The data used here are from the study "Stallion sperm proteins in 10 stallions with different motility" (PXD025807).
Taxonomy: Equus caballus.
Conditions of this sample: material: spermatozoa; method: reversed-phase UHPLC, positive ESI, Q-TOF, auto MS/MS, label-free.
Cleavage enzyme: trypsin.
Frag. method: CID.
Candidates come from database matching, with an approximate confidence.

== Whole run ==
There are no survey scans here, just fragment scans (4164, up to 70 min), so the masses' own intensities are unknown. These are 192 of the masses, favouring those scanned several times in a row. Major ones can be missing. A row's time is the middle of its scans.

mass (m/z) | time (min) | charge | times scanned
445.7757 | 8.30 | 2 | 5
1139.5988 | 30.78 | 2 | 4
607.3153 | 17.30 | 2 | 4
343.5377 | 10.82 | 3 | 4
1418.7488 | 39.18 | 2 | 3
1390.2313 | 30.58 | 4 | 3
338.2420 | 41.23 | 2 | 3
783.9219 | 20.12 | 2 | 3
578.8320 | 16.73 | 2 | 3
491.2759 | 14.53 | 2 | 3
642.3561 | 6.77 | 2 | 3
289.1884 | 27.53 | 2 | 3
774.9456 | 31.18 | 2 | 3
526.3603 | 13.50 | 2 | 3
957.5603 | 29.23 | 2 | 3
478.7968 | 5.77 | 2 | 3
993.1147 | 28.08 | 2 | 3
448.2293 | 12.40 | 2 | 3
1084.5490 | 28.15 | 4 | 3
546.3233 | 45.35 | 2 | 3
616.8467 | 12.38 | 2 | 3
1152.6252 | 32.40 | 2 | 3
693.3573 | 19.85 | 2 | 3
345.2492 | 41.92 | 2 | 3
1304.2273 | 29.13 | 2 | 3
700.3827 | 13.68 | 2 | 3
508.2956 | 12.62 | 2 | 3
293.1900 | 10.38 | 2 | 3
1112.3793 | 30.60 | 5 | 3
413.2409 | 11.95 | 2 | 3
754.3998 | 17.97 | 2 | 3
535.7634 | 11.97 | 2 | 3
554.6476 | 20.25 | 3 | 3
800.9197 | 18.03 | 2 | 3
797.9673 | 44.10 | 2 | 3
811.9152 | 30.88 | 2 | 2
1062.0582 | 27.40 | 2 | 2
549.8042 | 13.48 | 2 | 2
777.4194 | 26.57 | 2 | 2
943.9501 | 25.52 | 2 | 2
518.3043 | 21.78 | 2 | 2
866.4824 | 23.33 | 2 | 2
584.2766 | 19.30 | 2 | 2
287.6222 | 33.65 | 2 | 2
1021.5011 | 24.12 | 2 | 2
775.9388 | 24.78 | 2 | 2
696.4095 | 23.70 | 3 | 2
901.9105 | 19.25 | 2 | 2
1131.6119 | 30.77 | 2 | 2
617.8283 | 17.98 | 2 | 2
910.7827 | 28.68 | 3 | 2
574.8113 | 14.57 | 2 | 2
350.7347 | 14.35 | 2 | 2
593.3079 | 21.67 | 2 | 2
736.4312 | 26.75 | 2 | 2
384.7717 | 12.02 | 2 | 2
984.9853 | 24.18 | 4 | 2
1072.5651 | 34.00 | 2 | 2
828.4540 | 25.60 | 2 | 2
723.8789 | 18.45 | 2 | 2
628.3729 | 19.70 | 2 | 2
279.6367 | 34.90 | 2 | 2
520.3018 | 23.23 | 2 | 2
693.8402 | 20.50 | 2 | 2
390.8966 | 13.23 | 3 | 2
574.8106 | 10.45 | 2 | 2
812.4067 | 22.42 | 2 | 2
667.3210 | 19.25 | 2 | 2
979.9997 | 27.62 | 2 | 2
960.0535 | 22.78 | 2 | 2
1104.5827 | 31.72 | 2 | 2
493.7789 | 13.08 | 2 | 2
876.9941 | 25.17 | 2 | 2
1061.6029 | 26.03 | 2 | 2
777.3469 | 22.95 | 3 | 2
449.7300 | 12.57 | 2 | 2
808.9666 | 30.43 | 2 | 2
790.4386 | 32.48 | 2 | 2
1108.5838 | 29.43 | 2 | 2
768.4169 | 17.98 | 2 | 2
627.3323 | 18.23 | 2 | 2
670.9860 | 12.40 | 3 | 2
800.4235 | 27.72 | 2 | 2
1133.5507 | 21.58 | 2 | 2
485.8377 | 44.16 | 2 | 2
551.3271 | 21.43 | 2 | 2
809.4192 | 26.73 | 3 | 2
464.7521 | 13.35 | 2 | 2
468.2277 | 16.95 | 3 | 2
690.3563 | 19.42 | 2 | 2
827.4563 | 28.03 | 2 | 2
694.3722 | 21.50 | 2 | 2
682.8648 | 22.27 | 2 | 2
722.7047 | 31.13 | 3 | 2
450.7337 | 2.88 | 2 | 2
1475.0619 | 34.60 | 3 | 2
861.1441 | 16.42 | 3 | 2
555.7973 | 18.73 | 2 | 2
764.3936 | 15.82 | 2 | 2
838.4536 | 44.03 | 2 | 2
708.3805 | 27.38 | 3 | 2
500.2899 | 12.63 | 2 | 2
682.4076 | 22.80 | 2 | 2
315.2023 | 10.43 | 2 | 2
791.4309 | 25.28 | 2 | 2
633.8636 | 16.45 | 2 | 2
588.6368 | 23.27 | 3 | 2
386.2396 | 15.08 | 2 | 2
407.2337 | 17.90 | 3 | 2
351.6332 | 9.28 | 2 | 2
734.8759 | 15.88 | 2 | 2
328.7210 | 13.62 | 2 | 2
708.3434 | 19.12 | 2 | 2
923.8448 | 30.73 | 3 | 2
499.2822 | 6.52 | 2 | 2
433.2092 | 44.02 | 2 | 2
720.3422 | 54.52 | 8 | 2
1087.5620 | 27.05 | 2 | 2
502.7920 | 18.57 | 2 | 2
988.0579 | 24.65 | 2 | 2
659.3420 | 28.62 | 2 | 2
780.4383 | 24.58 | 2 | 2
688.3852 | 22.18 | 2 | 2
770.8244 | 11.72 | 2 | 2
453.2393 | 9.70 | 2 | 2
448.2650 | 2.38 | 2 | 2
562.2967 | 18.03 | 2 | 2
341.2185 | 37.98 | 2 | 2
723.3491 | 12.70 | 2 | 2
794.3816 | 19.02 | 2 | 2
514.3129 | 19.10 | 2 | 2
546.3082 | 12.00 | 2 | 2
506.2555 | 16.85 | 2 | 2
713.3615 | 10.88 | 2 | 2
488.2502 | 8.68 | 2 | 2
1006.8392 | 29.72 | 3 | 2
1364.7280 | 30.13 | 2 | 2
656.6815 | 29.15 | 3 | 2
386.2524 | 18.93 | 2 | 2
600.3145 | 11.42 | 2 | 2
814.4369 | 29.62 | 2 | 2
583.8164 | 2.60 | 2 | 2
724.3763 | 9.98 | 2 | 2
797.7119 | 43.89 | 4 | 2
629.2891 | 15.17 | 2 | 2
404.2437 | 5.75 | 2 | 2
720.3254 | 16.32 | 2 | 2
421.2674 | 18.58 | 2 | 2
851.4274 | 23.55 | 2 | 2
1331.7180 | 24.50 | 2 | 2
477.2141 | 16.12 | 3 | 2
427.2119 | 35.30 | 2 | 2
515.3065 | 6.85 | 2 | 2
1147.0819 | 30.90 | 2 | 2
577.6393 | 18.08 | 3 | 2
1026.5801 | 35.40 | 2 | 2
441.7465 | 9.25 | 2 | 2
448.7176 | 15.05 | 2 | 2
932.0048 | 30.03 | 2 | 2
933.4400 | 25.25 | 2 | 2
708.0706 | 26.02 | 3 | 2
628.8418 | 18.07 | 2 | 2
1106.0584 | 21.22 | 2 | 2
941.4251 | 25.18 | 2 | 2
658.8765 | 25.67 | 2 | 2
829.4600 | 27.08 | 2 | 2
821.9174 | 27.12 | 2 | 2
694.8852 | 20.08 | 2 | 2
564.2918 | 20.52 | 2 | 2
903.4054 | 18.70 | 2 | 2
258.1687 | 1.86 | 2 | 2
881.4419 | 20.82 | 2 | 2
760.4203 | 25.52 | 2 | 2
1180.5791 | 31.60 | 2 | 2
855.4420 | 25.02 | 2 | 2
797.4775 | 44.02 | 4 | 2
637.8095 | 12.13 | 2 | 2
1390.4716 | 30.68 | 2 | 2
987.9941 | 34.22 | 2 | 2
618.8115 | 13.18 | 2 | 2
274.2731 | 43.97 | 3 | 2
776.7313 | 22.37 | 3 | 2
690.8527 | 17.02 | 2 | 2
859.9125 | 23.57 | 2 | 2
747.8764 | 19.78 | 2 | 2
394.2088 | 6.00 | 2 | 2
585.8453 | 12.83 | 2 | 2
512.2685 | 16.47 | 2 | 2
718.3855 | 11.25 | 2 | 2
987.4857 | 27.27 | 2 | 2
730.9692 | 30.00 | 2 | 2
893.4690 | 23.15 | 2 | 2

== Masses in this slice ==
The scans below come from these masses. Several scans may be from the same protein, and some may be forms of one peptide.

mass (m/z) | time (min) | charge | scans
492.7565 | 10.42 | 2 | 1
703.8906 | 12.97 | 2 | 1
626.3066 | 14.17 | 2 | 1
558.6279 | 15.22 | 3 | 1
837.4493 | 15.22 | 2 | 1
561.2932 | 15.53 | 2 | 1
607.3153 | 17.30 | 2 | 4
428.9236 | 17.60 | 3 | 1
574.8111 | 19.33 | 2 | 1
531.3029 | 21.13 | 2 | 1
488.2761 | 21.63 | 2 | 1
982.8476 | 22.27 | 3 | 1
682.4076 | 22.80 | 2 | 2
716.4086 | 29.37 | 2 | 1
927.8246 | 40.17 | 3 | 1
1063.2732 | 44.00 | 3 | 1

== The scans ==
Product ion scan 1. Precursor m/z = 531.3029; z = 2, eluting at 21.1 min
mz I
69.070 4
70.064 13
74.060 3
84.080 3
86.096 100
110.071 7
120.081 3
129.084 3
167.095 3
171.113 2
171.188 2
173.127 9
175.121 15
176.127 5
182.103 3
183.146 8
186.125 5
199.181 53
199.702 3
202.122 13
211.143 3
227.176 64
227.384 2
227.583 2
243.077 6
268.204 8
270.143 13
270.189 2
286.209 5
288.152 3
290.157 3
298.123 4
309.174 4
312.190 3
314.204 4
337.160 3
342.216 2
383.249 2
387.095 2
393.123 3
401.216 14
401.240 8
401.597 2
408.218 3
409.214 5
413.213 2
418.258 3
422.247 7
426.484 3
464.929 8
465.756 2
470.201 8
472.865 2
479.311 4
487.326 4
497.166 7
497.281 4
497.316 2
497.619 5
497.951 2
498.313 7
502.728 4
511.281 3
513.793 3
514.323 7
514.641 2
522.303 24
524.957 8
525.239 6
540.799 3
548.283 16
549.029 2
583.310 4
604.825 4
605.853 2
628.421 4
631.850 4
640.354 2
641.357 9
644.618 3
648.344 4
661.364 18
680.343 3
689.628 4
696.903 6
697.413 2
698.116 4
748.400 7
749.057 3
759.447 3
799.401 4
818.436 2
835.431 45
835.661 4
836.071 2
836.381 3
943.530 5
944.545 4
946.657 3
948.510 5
What each peak is: P immonium = 70.064 | L/I immonium = 86.096 | F immonium = 120.081 | y1+ = 175.121 | a2+ = 199.181 | b2+ = 227.176 | a3+ = 286.209 | b3+ = 314.204 | y3+ = 401.216 | b4+ = 401.240 | y7-H2O++ = 409.214 | y8-H2O++ = 465.756 | b5+ = 514.323 | precursor-H2O++ = 522.303 | y4+ = 548.283 | y5+ = 661.364 | y6+ = 748.400 | y7+ = 835.431 | y8+ = 948.510
Leading candidate: ILSSIFPER (almost certain)
Source protein: Spermatogenesis and centriole associated 1 (SPATC1, A0A9L0TIY4)

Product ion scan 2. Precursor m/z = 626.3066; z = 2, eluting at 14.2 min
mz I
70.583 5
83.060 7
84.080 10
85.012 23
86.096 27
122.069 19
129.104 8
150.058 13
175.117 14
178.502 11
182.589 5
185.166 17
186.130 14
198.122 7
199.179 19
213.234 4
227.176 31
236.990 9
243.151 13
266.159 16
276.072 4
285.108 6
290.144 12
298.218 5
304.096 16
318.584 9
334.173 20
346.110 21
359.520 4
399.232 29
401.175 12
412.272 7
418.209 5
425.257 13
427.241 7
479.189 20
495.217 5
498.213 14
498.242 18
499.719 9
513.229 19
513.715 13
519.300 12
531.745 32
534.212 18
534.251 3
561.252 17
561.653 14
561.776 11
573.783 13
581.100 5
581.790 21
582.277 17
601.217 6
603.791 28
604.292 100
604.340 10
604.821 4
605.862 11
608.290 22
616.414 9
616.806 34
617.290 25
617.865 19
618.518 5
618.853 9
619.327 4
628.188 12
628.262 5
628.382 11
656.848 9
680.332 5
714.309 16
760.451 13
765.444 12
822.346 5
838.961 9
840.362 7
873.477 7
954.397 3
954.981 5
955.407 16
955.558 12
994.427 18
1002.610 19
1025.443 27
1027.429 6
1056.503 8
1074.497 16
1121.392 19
What each peak is: L/I immonium = 86.096 | y1+ = 175.117 | a2+ = 199.179 | b2+ = 227.176 | y2+ = 290.144 | b3+ = 298.218 | y3-NH3+ = 401.175 | y3+ = 418.209 | y8++ = 513.229 | y9-NH3++ = 561.252 | y5+ = 680.332 | y6-H2O+ = 822.346 | y6+ = 840.362 | y7+ = 954.397 | y8+ = 1025.443
Leading candidate: LIANC(cam)VYQDR (highly likely)
Source protein: EF-hand domain-containing family member C2 (EFHC2, A0A3Q2HWK3)

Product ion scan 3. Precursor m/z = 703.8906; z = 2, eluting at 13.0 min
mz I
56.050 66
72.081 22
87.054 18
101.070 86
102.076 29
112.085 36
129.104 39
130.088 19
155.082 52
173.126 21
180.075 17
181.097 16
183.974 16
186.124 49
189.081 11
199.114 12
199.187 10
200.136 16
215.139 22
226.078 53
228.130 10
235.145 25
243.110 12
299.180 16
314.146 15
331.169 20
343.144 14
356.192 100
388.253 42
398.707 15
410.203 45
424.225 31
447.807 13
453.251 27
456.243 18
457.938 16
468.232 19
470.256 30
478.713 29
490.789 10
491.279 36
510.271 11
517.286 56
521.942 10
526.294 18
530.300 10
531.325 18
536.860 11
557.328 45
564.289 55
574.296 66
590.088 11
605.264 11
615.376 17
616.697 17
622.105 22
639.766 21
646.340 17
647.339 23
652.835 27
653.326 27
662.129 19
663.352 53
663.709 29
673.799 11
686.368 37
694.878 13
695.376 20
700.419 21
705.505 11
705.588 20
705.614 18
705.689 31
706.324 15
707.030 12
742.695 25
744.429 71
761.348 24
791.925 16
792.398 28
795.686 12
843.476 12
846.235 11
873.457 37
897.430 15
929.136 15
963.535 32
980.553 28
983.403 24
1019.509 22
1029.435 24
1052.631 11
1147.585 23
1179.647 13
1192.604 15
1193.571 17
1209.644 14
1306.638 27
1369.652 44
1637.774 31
What each peak is: V immonium = 72.081 | Q immonium = 101.070 | y1-H2O+ = 129.104 | y1-NH3+ = 130.088 | a2+ = 200.136 | b2+ = 228.130 | NQA internal = 314.146 | b3+ = 356.192 | y3+ = 388.253 | b4-NH3+ = 410.203 | VEVQ internal = 456.243 | y8++ = 490.789 | b9++ = 510.271 | y9-H2O++ = 517.286 | y9++ = 526.294 | b5+ = 564.289 | b10++ = 574.296 | y5+ = 615.376 | b6-NH3+ = 646.340 | y11++ = 647.339 | b6+ = 663.352 | precursor-H2O++ = 694.878 | precursor-NH3++ = 695.376 | y6+ = 744.429 | b7+ = 792.398 | b8-H2O+ = 873.457 | y8-NH3+ = 963.535 | y8+ = 980.553 | b9+ = 1019.509 | b10+ = 1147.585 | y10+ = 1179.647
Leading candidate: LNQAHVEVQQLK (almost certain)
Source protein: Outer dense fiber protein 2 (ODF2, A0A3Q2H439)

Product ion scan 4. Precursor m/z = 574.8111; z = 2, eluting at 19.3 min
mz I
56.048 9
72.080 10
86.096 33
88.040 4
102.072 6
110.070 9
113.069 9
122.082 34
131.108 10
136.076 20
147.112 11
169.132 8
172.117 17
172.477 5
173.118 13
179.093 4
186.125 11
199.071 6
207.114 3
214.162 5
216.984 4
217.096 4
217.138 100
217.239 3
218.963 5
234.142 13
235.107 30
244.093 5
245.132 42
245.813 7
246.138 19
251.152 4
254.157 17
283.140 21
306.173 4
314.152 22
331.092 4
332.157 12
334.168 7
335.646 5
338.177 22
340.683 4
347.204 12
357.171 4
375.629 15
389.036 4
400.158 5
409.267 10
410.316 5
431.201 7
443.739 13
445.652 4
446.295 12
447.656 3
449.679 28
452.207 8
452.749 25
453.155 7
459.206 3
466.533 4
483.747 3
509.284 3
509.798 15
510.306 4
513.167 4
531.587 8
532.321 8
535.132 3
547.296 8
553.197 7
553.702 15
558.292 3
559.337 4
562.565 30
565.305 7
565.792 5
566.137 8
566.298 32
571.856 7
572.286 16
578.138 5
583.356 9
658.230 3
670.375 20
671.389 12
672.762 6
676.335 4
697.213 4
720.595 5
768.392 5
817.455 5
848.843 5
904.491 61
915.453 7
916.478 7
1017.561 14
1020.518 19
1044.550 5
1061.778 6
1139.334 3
What each peak is: V immonium = 72.080 | L/I immonium = 86.096 | H immonium = 110.070 | y1+ = 147.112 | a2+ = 217.138 | y2+ = 234.142 | b2+ = 245.132 | b3-H2O+ = 314.152 | b3+ = 332.157 | y8-H2O++ = 443.739 | y4+ = 446.295 | y8++ = 452.749 | y9++ = 509.284 | precursor-NH3++ = 566.298 | y5+ = 583.356 | y6+ = 670.375 | y7+ = 817.455 | y8+ = 904.491 | y9+ = 1017.561
Leading candidate: MISFSHLVSK (almost certain)
Source protein: Tetratricopeptide repeat domain 39D (TTC39D, F6WXM7)

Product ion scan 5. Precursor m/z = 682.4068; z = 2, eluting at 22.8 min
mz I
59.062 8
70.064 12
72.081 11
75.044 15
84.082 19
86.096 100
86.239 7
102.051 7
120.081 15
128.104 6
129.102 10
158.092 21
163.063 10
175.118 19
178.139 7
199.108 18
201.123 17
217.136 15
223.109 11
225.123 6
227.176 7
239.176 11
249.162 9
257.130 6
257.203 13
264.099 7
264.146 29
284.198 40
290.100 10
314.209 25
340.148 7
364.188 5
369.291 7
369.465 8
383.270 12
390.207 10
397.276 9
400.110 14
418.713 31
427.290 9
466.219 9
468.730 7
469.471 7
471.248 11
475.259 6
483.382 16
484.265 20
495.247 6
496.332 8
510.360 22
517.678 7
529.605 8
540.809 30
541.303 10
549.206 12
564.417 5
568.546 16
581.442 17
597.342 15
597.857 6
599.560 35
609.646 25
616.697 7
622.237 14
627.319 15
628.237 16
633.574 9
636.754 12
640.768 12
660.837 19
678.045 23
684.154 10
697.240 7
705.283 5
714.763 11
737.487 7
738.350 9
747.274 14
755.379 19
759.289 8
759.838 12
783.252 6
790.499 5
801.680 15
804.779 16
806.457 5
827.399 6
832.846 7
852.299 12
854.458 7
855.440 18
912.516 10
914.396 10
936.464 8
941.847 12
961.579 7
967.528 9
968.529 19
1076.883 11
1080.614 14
What each peak is: V immonium = 72.081 | L/I immonium = 86.096 | y1-NH3+ = 158.092 | y1+ = 175.118 | b3+ = 284.198 | b4+ = 397.276 | y8-H2O++ = 475.259 | y8++ = 484.265 | b5+ = 510.360 | y9++ = 540.809 | y10++ = 597.342 | y5+ = 627.319 | b7+ = 737.487 | y6-NH3+ = 738.350 | y6+ = 755.379 | y7+ = 854.458 | b9+ = 961.579 | y8+ = 967.528 | y9+ = 1080.614
Leading candidate: GLILLVQSHLDR (almost certain)
Source protein: a variant or close relative of Spermatogenesis-associated protein 31E1-like (LOC102147401, A0A5F5PHU1)

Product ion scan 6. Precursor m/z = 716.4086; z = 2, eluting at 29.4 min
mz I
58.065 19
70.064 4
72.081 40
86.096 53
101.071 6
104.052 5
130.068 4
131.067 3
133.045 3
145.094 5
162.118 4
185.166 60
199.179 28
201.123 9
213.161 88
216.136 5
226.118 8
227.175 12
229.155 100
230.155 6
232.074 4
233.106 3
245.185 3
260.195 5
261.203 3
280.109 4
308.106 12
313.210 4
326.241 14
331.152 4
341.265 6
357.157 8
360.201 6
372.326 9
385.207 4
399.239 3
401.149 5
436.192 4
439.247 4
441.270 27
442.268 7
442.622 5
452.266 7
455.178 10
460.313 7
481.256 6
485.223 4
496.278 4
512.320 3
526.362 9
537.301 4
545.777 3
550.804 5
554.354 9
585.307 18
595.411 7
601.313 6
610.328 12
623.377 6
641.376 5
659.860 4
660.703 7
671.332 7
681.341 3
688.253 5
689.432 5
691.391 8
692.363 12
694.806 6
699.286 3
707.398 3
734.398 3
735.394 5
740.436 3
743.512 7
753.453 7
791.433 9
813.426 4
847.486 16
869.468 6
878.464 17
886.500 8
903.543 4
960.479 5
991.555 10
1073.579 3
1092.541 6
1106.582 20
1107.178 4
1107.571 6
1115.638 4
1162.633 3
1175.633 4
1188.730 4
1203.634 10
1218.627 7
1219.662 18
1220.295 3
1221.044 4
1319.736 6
What each peak is: V immonium = 72.081 | L/I immonium = 86.096 | a2+ = 185.166 | LL-CO internal = 199.179 | LS internal = 201.123 | b2+ = 213.161 | LL internal = 227.175 | y2+ = 260.195 | b3+ = 326.241 | b4+ = 441.270 | y4+ = 460.313 | y9++ = 496.278 | a5+ = 526.362 | b5+ = 554.354 | y11++ = 610.328 | b6-H2O+ = 623.377 | b6+ = 641.376 | y12++ = 659.860 | precursor-H2O++ = 707.398 | y7+ = 791.433 | y8+ = 878.464 | y9+ = 991.555 | y10+ = 1106.582 | y11+ = 1219.662
Leading candidate: LVLDLSCEVSLLK (almost certain)
Source protein: Zona pellucida binding protein (ZPBP, A0A3Q2GWC0)

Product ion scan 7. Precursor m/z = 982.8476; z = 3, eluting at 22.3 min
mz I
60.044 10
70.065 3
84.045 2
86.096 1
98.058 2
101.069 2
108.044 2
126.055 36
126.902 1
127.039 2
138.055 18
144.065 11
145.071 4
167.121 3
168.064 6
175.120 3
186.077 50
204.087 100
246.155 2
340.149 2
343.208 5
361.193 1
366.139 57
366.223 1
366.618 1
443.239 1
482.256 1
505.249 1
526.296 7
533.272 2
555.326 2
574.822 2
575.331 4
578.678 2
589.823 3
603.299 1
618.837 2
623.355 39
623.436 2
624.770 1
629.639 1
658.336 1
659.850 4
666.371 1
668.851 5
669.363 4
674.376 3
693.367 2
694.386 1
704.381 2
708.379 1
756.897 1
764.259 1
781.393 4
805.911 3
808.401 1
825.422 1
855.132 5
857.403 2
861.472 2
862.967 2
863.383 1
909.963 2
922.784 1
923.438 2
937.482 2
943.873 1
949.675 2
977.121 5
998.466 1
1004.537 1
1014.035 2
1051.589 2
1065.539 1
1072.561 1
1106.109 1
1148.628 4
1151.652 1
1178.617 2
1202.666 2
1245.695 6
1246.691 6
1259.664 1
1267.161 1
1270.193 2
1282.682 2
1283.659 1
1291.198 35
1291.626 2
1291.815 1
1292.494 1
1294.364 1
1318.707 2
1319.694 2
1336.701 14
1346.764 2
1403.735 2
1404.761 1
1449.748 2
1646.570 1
What each peak is: P immonium = 70.065 | Q-NH3 immonium = 84.045 | L/I immonium = 86.096 | HexNAc fragment = 138.055 | HexNAc fragment = 144.065 | HexNAc-2H2O = 168.064 | y1+ = 175.120 | HexNAc-H2O = 186.077 | HexNAc = 204.087 | y2+ = 246.155 | y3+ = 343.208 | HexHexNAc = 366.139 | y10++ = 526.296 | b10++ = 533.272 | y11++ = 574.822 | b11++ = 589.823 | y12++ = 623.355 | b13-H2O++ = 659.850 | b13++ = 668.851 | b7+ = 693.367 | b14-H2O++ = 708.379 | b15-H2O++ = 756.897 | b16-NH3++ = 805.911 | b17++ = 862.967 | b9+ = 937.482 | y19-H2O++ = 1004.537 | y10+ = 1051.589 | b10+ = 1065.539 | y11+ = 1148.628 | b11+ = 1178.617 | y12+ = 1245.695 | y12+ isotope = 1246.691 | Y0++ = 1291.198 | b13-H2O+ = 1318.707 | b13-NH3+ = 1319.694 | b13+ = 1336.701 | y13+ = 1346.764
Leading candidate: IGSNALHMIQLGTPPPPTTQALPAR and O-linked sugar of composition HexNAc1Hex1 (+365.132 Da), position not fixed by the fragments (highly likely)
Source protein: Acrosin (ACR, F6ZRT9)

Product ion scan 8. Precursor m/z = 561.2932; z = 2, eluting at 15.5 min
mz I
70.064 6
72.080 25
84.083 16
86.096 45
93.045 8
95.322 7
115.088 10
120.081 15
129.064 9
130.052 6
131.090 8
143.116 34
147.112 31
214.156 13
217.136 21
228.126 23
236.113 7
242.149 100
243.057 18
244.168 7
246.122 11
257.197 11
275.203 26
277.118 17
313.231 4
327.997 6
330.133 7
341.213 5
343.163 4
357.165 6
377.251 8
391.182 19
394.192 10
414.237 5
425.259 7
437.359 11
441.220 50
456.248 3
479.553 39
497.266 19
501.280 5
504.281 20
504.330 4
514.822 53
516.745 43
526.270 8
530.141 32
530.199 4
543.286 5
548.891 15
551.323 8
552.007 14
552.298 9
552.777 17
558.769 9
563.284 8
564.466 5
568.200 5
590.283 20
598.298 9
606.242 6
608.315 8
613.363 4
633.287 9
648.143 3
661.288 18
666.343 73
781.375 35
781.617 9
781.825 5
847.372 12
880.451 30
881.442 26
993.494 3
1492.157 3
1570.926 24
What each peak is: V immonium = 72.080 | L/I immonium = 86.096 | F immonium = 120.081 | b2+ = 129.064 | y1+ = 147.112 | a3+ = 214.156 | b3+ = 242.149 | y2-H2O+ = 257.197 | y2+ = 275.203 | b4+ = 341.213 | b5+ = 456.248 | y8++ = 497.266 | y4+ = 551.323 | precursor-H2O++ = 552.298 | precursor-NH3++ = 552.777 | y5+ = 666.343 | y6+ = 781.375 | b8+ = 847.372 | y7+ = 880.451
Leading candidate: AGLVDDFEKK (almost certain)
Source protein: ATP synthase peripheral stalk subunit d (ATP5PD, A0A9L0TAI0)

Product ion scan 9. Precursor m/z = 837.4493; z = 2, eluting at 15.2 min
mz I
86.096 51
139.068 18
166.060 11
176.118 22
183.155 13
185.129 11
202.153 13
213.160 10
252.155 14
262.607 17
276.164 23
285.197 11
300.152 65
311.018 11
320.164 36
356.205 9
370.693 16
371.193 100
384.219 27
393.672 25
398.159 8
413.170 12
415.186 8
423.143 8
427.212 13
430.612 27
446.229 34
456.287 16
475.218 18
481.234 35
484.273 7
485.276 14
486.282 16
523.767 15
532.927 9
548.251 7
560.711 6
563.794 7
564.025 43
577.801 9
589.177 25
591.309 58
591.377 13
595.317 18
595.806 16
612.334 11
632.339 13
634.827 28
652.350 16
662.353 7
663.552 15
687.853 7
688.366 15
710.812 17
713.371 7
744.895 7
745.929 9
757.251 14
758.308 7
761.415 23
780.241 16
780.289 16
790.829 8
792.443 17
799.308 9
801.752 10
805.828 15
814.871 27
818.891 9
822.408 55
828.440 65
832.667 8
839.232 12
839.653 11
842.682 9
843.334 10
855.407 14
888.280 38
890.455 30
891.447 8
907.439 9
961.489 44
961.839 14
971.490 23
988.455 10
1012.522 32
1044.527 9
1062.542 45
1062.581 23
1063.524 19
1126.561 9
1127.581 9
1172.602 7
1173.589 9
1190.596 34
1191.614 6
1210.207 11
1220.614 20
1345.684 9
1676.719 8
What each peak is: L/I immonium = 86.096 | b3+ = 300.152 | b4+ = 371.193 | b5+ = 484.273 | y5+ = 591.309 | b6-NH3+ = 595.317 | y11++ = 595.806 | b6+ = 612.334 | y12++ = 652.350 | y6+ = 662.353 | y13++ = 687.853 | b7+ = 713.371 | y7+ = 761.415 | precursor-H2O++ = 828.440 | y8+ = 890.455 | y9+ = 961.489 | b10+ = 1012.522 | y10-H2O+ = 1044.527 | y10+ = 1062.542 | y11-H2O+ = 1172.602 | y11-NH3+ = 1173.589 | y11+ = 1190.596 | b12+ = 1220.614
Leading candidate: DALALQTAEVAHAHAR (highly likely)
Source protein: Coiled-coil domain containing 105 (CCDC105, A0A3Q2HKU9)

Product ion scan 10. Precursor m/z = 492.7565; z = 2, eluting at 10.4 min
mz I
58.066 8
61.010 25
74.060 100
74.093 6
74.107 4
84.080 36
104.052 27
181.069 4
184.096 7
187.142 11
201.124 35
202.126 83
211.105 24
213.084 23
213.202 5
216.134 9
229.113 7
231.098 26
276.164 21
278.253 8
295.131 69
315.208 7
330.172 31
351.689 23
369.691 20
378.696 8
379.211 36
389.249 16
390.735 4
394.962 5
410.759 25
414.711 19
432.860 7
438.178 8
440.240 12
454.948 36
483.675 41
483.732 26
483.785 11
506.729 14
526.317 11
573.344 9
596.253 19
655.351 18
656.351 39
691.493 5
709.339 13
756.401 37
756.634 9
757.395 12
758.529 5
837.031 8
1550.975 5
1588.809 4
What each peak is: T immonium = 74.060 | a2+ = 201.124 | b2-H2O+ = 211.105 | y2+ = 276.164 | b3+ = 330.172 | y3+ = 389.249 | y4+ = 526.317 | y5+ = 655.351 | b6+ = 709.339 | y6+ = 756.401
Leading candidate: DITEHLTR (almost certain)
Source protein: Actin related protein T2 (ACTRT2, F7DVW3)

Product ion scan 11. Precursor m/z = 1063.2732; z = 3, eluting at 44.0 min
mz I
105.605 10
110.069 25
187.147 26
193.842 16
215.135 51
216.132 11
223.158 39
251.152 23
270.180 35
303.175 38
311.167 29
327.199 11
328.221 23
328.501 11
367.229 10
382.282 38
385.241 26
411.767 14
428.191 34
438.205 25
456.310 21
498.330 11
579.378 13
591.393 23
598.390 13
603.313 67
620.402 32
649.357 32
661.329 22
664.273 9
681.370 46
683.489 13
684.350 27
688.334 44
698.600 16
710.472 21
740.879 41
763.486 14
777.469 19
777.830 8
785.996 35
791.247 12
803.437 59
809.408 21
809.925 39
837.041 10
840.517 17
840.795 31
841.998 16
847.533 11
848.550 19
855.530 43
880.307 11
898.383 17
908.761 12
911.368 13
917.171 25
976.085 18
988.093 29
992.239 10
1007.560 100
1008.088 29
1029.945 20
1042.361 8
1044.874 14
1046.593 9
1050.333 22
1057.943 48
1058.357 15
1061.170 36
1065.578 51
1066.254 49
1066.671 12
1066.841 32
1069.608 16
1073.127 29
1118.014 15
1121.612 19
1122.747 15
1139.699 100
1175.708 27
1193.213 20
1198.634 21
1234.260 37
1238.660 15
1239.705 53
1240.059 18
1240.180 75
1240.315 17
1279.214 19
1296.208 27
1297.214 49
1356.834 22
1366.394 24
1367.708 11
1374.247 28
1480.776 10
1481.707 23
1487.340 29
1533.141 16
What each peak is: H immonium = 110.069 | a2+ = 187.147 | b2+ = 215.135 | LGV internal = 270.180 | y2+ = 303.175 | b3+ = 328.221 | b5+ = 498.330 | b6-H2O+ = 579.378 | y5+ = 603.313 | y12++ = 684.350 | b7+ = 710.472 | y13++ = 740.879 | b15++ = 785.996 | y7+ = 803.437 | y14++ = 809.408 | b8+ = 847.533 | y18++ = 1007.560 | y20++ = 1121.612 | b22++ = 1193.213 | y11+ = 1238.660 | y22++ = 1239.705 | y23++ = 1296.208 | y12+ = 1367.708 | y25++ = 1374.247 | y13+ = 1480.776 | y27++ = 1487.340
Leading candidate: TLLLGVLHVLDALLVHIEGHLQSLATQQR (highly likely)
Source protein: Transmembrane protein 89 (A0A9L0SYS4)

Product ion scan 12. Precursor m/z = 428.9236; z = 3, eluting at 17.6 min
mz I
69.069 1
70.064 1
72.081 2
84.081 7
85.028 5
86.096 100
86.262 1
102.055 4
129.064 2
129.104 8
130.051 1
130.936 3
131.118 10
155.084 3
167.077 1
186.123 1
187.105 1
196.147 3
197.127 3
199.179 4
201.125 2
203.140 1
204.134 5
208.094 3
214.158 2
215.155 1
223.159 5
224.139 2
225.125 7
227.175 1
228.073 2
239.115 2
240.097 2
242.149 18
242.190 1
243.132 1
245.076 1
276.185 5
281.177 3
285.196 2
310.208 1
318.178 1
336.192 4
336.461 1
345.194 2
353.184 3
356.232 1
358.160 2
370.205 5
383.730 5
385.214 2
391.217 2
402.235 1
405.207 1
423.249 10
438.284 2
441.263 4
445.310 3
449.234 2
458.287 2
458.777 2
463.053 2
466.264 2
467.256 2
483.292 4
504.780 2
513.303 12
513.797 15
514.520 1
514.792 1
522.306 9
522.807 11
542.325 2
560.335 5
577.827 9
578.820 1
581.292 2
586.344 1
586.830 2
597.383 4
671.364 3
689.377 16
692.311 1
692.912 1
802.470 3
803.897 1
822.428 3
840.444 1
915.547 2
What each peak is: K-NH3 immonium = 84.081 | L/I immonium = 86.096 | E immonium = 102.055 | y1-H2O+ = 129.104 | y2-H2O+ = 186.123 | y2-NH3+ = 187.105 | LI-CO internal = 199.179 | y2+ = 204.134 | a2+ = 214.158 | y4++ = 223.159 | b2-H2O+ = 224.139 | b2-NH3+ = 225.125 | LI internal = 227.175 | b2+ = 242.149 | IE internal = 243.132 | ED internal = 245.076 | y6-H2O++ = 336.192 | y6++ = 345.194 | b3-NH3+ = 353.184 | IED internal = 358.160 | b3+ = 370.205 | precursor-NH3+++ = 423.249 | y4+ = 445.310 | y8++ = 458.287 | b4-NH3+ = 466.264 | b4+ = 483.292 | y9-H2O++ = 513.303 | y9-NH3++ = 513.797 | y9++ = 522.306 | y9++ isotope = 522.807 | y5-H2O+ = 542.325 | y5+ = 560.335 | y10-NH3++ = 577.827 | y10++ = 586.344 | y6-H2O+ = 671.364 | y6+ = 689.377 | y7+ = 802.470 | b7-H2O+ = 822.428 | b7+ = 840.444 | y8+ = 915.547
Leading candidate: LQQLIEDLKGK (almost certain)
Source protein: Acrosin (ACR, F6ZRT9)

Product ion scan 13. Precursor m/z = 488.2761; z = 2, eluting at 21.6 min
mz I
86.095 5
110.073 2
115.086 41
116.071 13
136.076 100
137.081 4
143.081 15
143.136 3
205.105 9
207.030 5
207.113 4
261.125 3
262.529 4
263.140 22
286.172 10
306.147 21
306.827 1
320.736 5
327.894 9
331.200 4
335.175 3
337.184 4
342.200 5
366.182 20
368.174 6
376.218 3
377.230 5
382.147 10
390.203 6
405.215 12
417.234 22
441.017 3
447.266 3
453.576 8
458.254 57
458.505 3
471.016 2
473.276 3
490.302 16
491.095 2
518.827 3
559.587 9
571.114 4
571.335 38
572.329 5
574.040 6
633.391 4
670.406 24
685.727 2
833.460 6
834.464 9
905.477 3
What each peak is: L/I immonium = 86.095 | a2+ = 115.086 | Y immonium = 136.076 | Y immonium isotope = 137.081 | b2+ = 143.081 | YV internal = 263.140 | y4++ = 286.172 | b3+ = 306.147 | b4+ = 405.215 | y6++ = 417.234 | y3+ = 458.254 | YVLP internal = 473.276 | y4+ = 571.335 | y5+ = 670.406 | y6+ = 833.460
Leading candidate: AAYVLPWR (highly likely)
Source protein: Coiled-coil domain containing 105 (CCDC105, A0A3Q2HKU9)

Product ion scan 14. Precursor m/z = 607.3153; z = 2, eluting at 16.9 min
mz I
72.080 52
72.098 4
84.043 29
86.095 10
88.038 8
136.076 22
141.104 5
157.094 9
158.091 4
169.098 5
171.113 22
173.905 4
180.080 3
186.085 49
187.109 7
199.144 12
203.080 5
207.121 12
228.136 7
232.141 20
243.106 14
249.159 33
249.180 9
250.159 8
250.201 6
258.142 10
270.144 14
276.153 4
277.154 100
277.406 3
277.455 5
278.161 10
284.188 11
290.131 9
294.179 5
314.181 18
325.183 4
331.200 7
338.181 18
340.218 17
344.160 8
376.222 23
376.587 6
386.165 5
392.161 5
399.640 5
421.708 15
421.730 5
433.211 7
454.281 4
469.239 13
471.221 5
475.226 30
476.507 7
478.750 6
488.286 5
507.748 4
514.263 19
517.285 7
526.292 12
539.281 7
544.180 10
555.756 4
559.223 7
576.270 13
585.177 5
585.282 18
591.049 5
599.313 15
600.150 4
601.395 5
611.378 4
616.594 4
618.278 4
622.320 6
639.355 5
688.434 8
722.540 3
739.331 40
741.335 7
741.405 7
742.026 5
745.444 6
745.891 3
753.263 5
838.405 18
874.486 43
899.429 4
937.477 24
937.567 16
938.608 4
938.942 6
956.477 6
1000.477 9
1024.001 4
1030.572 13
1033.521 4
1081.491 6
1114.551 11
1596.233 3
What each peak is: V immonium = 72.080 | Q-NH3 immonium = 84.043 | L/I immonium = 86.095 | D immonium = 88.038 | Y immonium = 136.076 | y1-NH3+ = 158.091 | y2+ = 232.141 | a2+ = 249.159 | b2+ = 277.154 | b3+ = 376.222 | y8++ = 469.239 | y4+ = 475.226 | y5+ = 576.270 | y6+ = 739.331 | y7+ = 838.405 | y8+ = 937.477 | y9-NH3+ = 1033.521
Leading candidate: YLVVYTDQGR (almost certain)
Source protein: Jacalin-type lectin domain-containing protein (A0A3Q2KS55)

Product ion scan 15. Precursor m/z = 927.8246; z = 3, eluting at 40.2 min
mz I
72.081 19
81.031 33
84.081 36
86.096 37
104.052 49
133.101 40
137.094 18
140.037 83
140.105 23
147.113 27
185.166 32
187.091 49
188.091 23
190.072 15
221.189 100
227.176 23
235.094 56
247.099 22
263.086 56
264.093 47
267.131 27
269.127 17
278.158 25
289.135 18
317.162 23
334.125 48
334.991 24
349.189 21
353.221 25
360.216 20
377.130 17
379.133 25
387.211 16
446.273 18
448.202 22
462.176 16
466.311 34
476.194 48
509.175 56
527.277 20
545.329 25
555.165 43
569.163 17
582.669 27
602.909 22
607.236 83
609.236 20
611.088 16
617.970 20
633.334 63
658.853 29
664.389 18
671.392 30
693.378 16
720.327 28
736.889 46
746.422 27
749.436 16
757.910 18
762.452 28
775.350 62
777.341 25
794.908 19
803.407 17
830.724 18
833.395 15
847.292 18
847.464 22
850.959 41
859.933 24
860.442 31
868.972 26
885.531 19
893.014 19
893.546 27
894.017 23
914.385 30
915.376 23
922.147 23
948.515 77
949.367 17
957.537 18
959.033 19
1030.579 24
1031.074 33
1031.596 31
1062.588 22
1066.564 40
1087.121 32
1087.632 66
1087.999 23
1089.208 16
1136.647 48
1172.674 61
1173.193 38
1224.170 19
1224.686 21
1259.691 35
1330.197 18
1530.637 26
What each peak is: nothing assigned
Leading candidate: no peptide assigned

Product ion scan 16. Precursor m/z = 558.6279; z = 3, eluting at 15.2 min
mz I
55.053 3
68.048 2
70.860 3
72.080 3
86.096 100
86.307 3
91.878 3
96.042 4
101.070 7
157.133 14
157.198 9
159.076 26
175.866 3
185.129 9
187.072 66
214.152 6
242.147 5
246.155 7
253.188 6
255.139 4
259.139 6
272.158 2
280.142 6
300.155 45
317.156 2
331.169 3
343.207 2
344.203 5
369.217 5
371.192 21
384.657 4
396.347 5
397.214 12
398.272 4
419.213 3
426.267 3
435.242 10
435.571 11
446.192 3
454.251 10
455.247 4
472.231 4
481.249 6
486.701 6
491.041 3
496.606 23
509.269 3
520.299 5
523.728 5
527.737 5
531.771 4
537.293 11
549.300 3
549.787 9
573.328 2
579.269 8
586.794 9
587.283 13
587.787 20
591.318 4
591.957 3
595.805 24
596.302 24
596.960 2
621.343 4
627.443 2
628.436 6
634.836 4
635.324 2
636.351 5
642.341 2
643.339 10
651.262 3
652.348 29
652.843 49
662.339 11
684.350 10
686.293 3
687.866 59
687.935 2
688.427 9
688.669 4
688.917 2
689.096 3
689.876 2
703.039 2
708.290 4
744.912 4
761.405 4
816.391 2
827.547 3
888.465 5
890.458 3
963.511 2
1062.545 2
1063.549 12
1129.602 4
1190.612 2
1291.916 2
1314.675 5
The same neutral mass as scan 9, in a different charge state and at about the same time. The peaks in common include that scan's y6+, y7+, y8+, y10+, y11+, y11++, y12++ and y13++.
What each peak is: V immonium = 72.080 | L/I immonium = 86.096 | Q immonium = 101.070 | AL-CO internal = 157.133 | a2+ = 159.076 | AL internal = 185.129 | b2+ = 187.072 | LQ internal = 242.147 | y2+ = 246.155 | a3+ = 272.158 | AHA internal = 280.142 | b3+ = 300.155 | b4+ = 371.192 | y4+ = 454.251 | y9++ = 481.249 | y14+++ = 496.606 | y10++ = 531.771 | y11-H2O++ = 586.794 | y11-NH3++ = 587.283 | y5+ = 591.318 | y11++ = 595.805 | y11++ isotope = 596.302 | y12-H2O++ = 643.339 | y12++ = 652.348 | y6+ = 662.339 | y13++ = 687.866 | y7+ = 761.405 | y8+ = 890.458 | y10+ = 1062.545 | y11+ = 1190.612
Leading candidate: DALALQTAEVAHAHAR (almost certain)
Source protein: Coiled-coil domain containing 105 (CCDC105, A0A3Q2HKU9)

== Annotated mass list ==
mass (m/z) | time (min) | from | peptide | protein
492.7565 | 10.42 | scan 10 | DITEHLTR | ACTRT2
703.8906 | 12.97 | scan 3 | LNQAHVEVQQLK | ODF2
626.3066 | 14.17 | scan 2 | LIANC(cam)VYQDR | EFHC2
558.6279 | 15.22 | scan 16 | DALALQTAEVAHAHAR | CCDC105
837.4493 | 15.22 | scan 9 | DALALQTAEVAHAHAR | CCDC105
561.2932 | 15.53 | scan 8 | AGLVDDFEKK | ATP5PD
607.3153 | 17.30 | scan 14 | YLVVYTDQGR | Jacalin-type lectin domain-containing protein (A0A3Q2KS55)
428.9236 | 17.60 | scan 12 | LQQLIEDLKGK | ACR
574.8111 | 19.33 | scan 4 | MISFSHLVSK | TTC39D
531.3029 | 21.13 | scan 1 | ILSSIFPER | SPATC1
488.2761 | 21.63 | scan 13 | AAYVLPWR | CCDC105
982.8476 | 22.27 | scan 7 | IGSNALHMIQLGTPPPPTTQALPAR, carrying O-linked sugar of composition HexNAc1Hex1 (+365.132 Da) at an undetermined site | ACR
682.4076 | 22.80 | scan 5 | GLILLVQSHLDR | a variant or close relative of Spermatogenesis-associated protein 31E1-like (A0A5F5PHU1)
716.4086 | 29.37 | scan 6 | LVLDLSCEVSLLK | ZPBP
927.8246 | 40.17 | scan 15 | not assigned | -
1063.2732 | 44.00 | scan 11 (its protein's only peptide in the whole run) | TLLLGVLHVLDALLVHIEGHLQSLATQQR | Transmembrane protein 89 (A0A9L0SYS4) (rests on one peptide)

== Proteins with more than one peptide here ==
- Scans 7 and 12: 2 peptides of Acrosin (ACR, F6ZRT9). These scans cover residues 290-314 and 369-379 of its 402 residues.
- Scans 9, 13 and 16: 2 peptides of Coiled-coil domain containing 105 (CCDC105, A0A3Q2HKU9). These scans cover residues 65-72 and 116-131 of its 549 residues.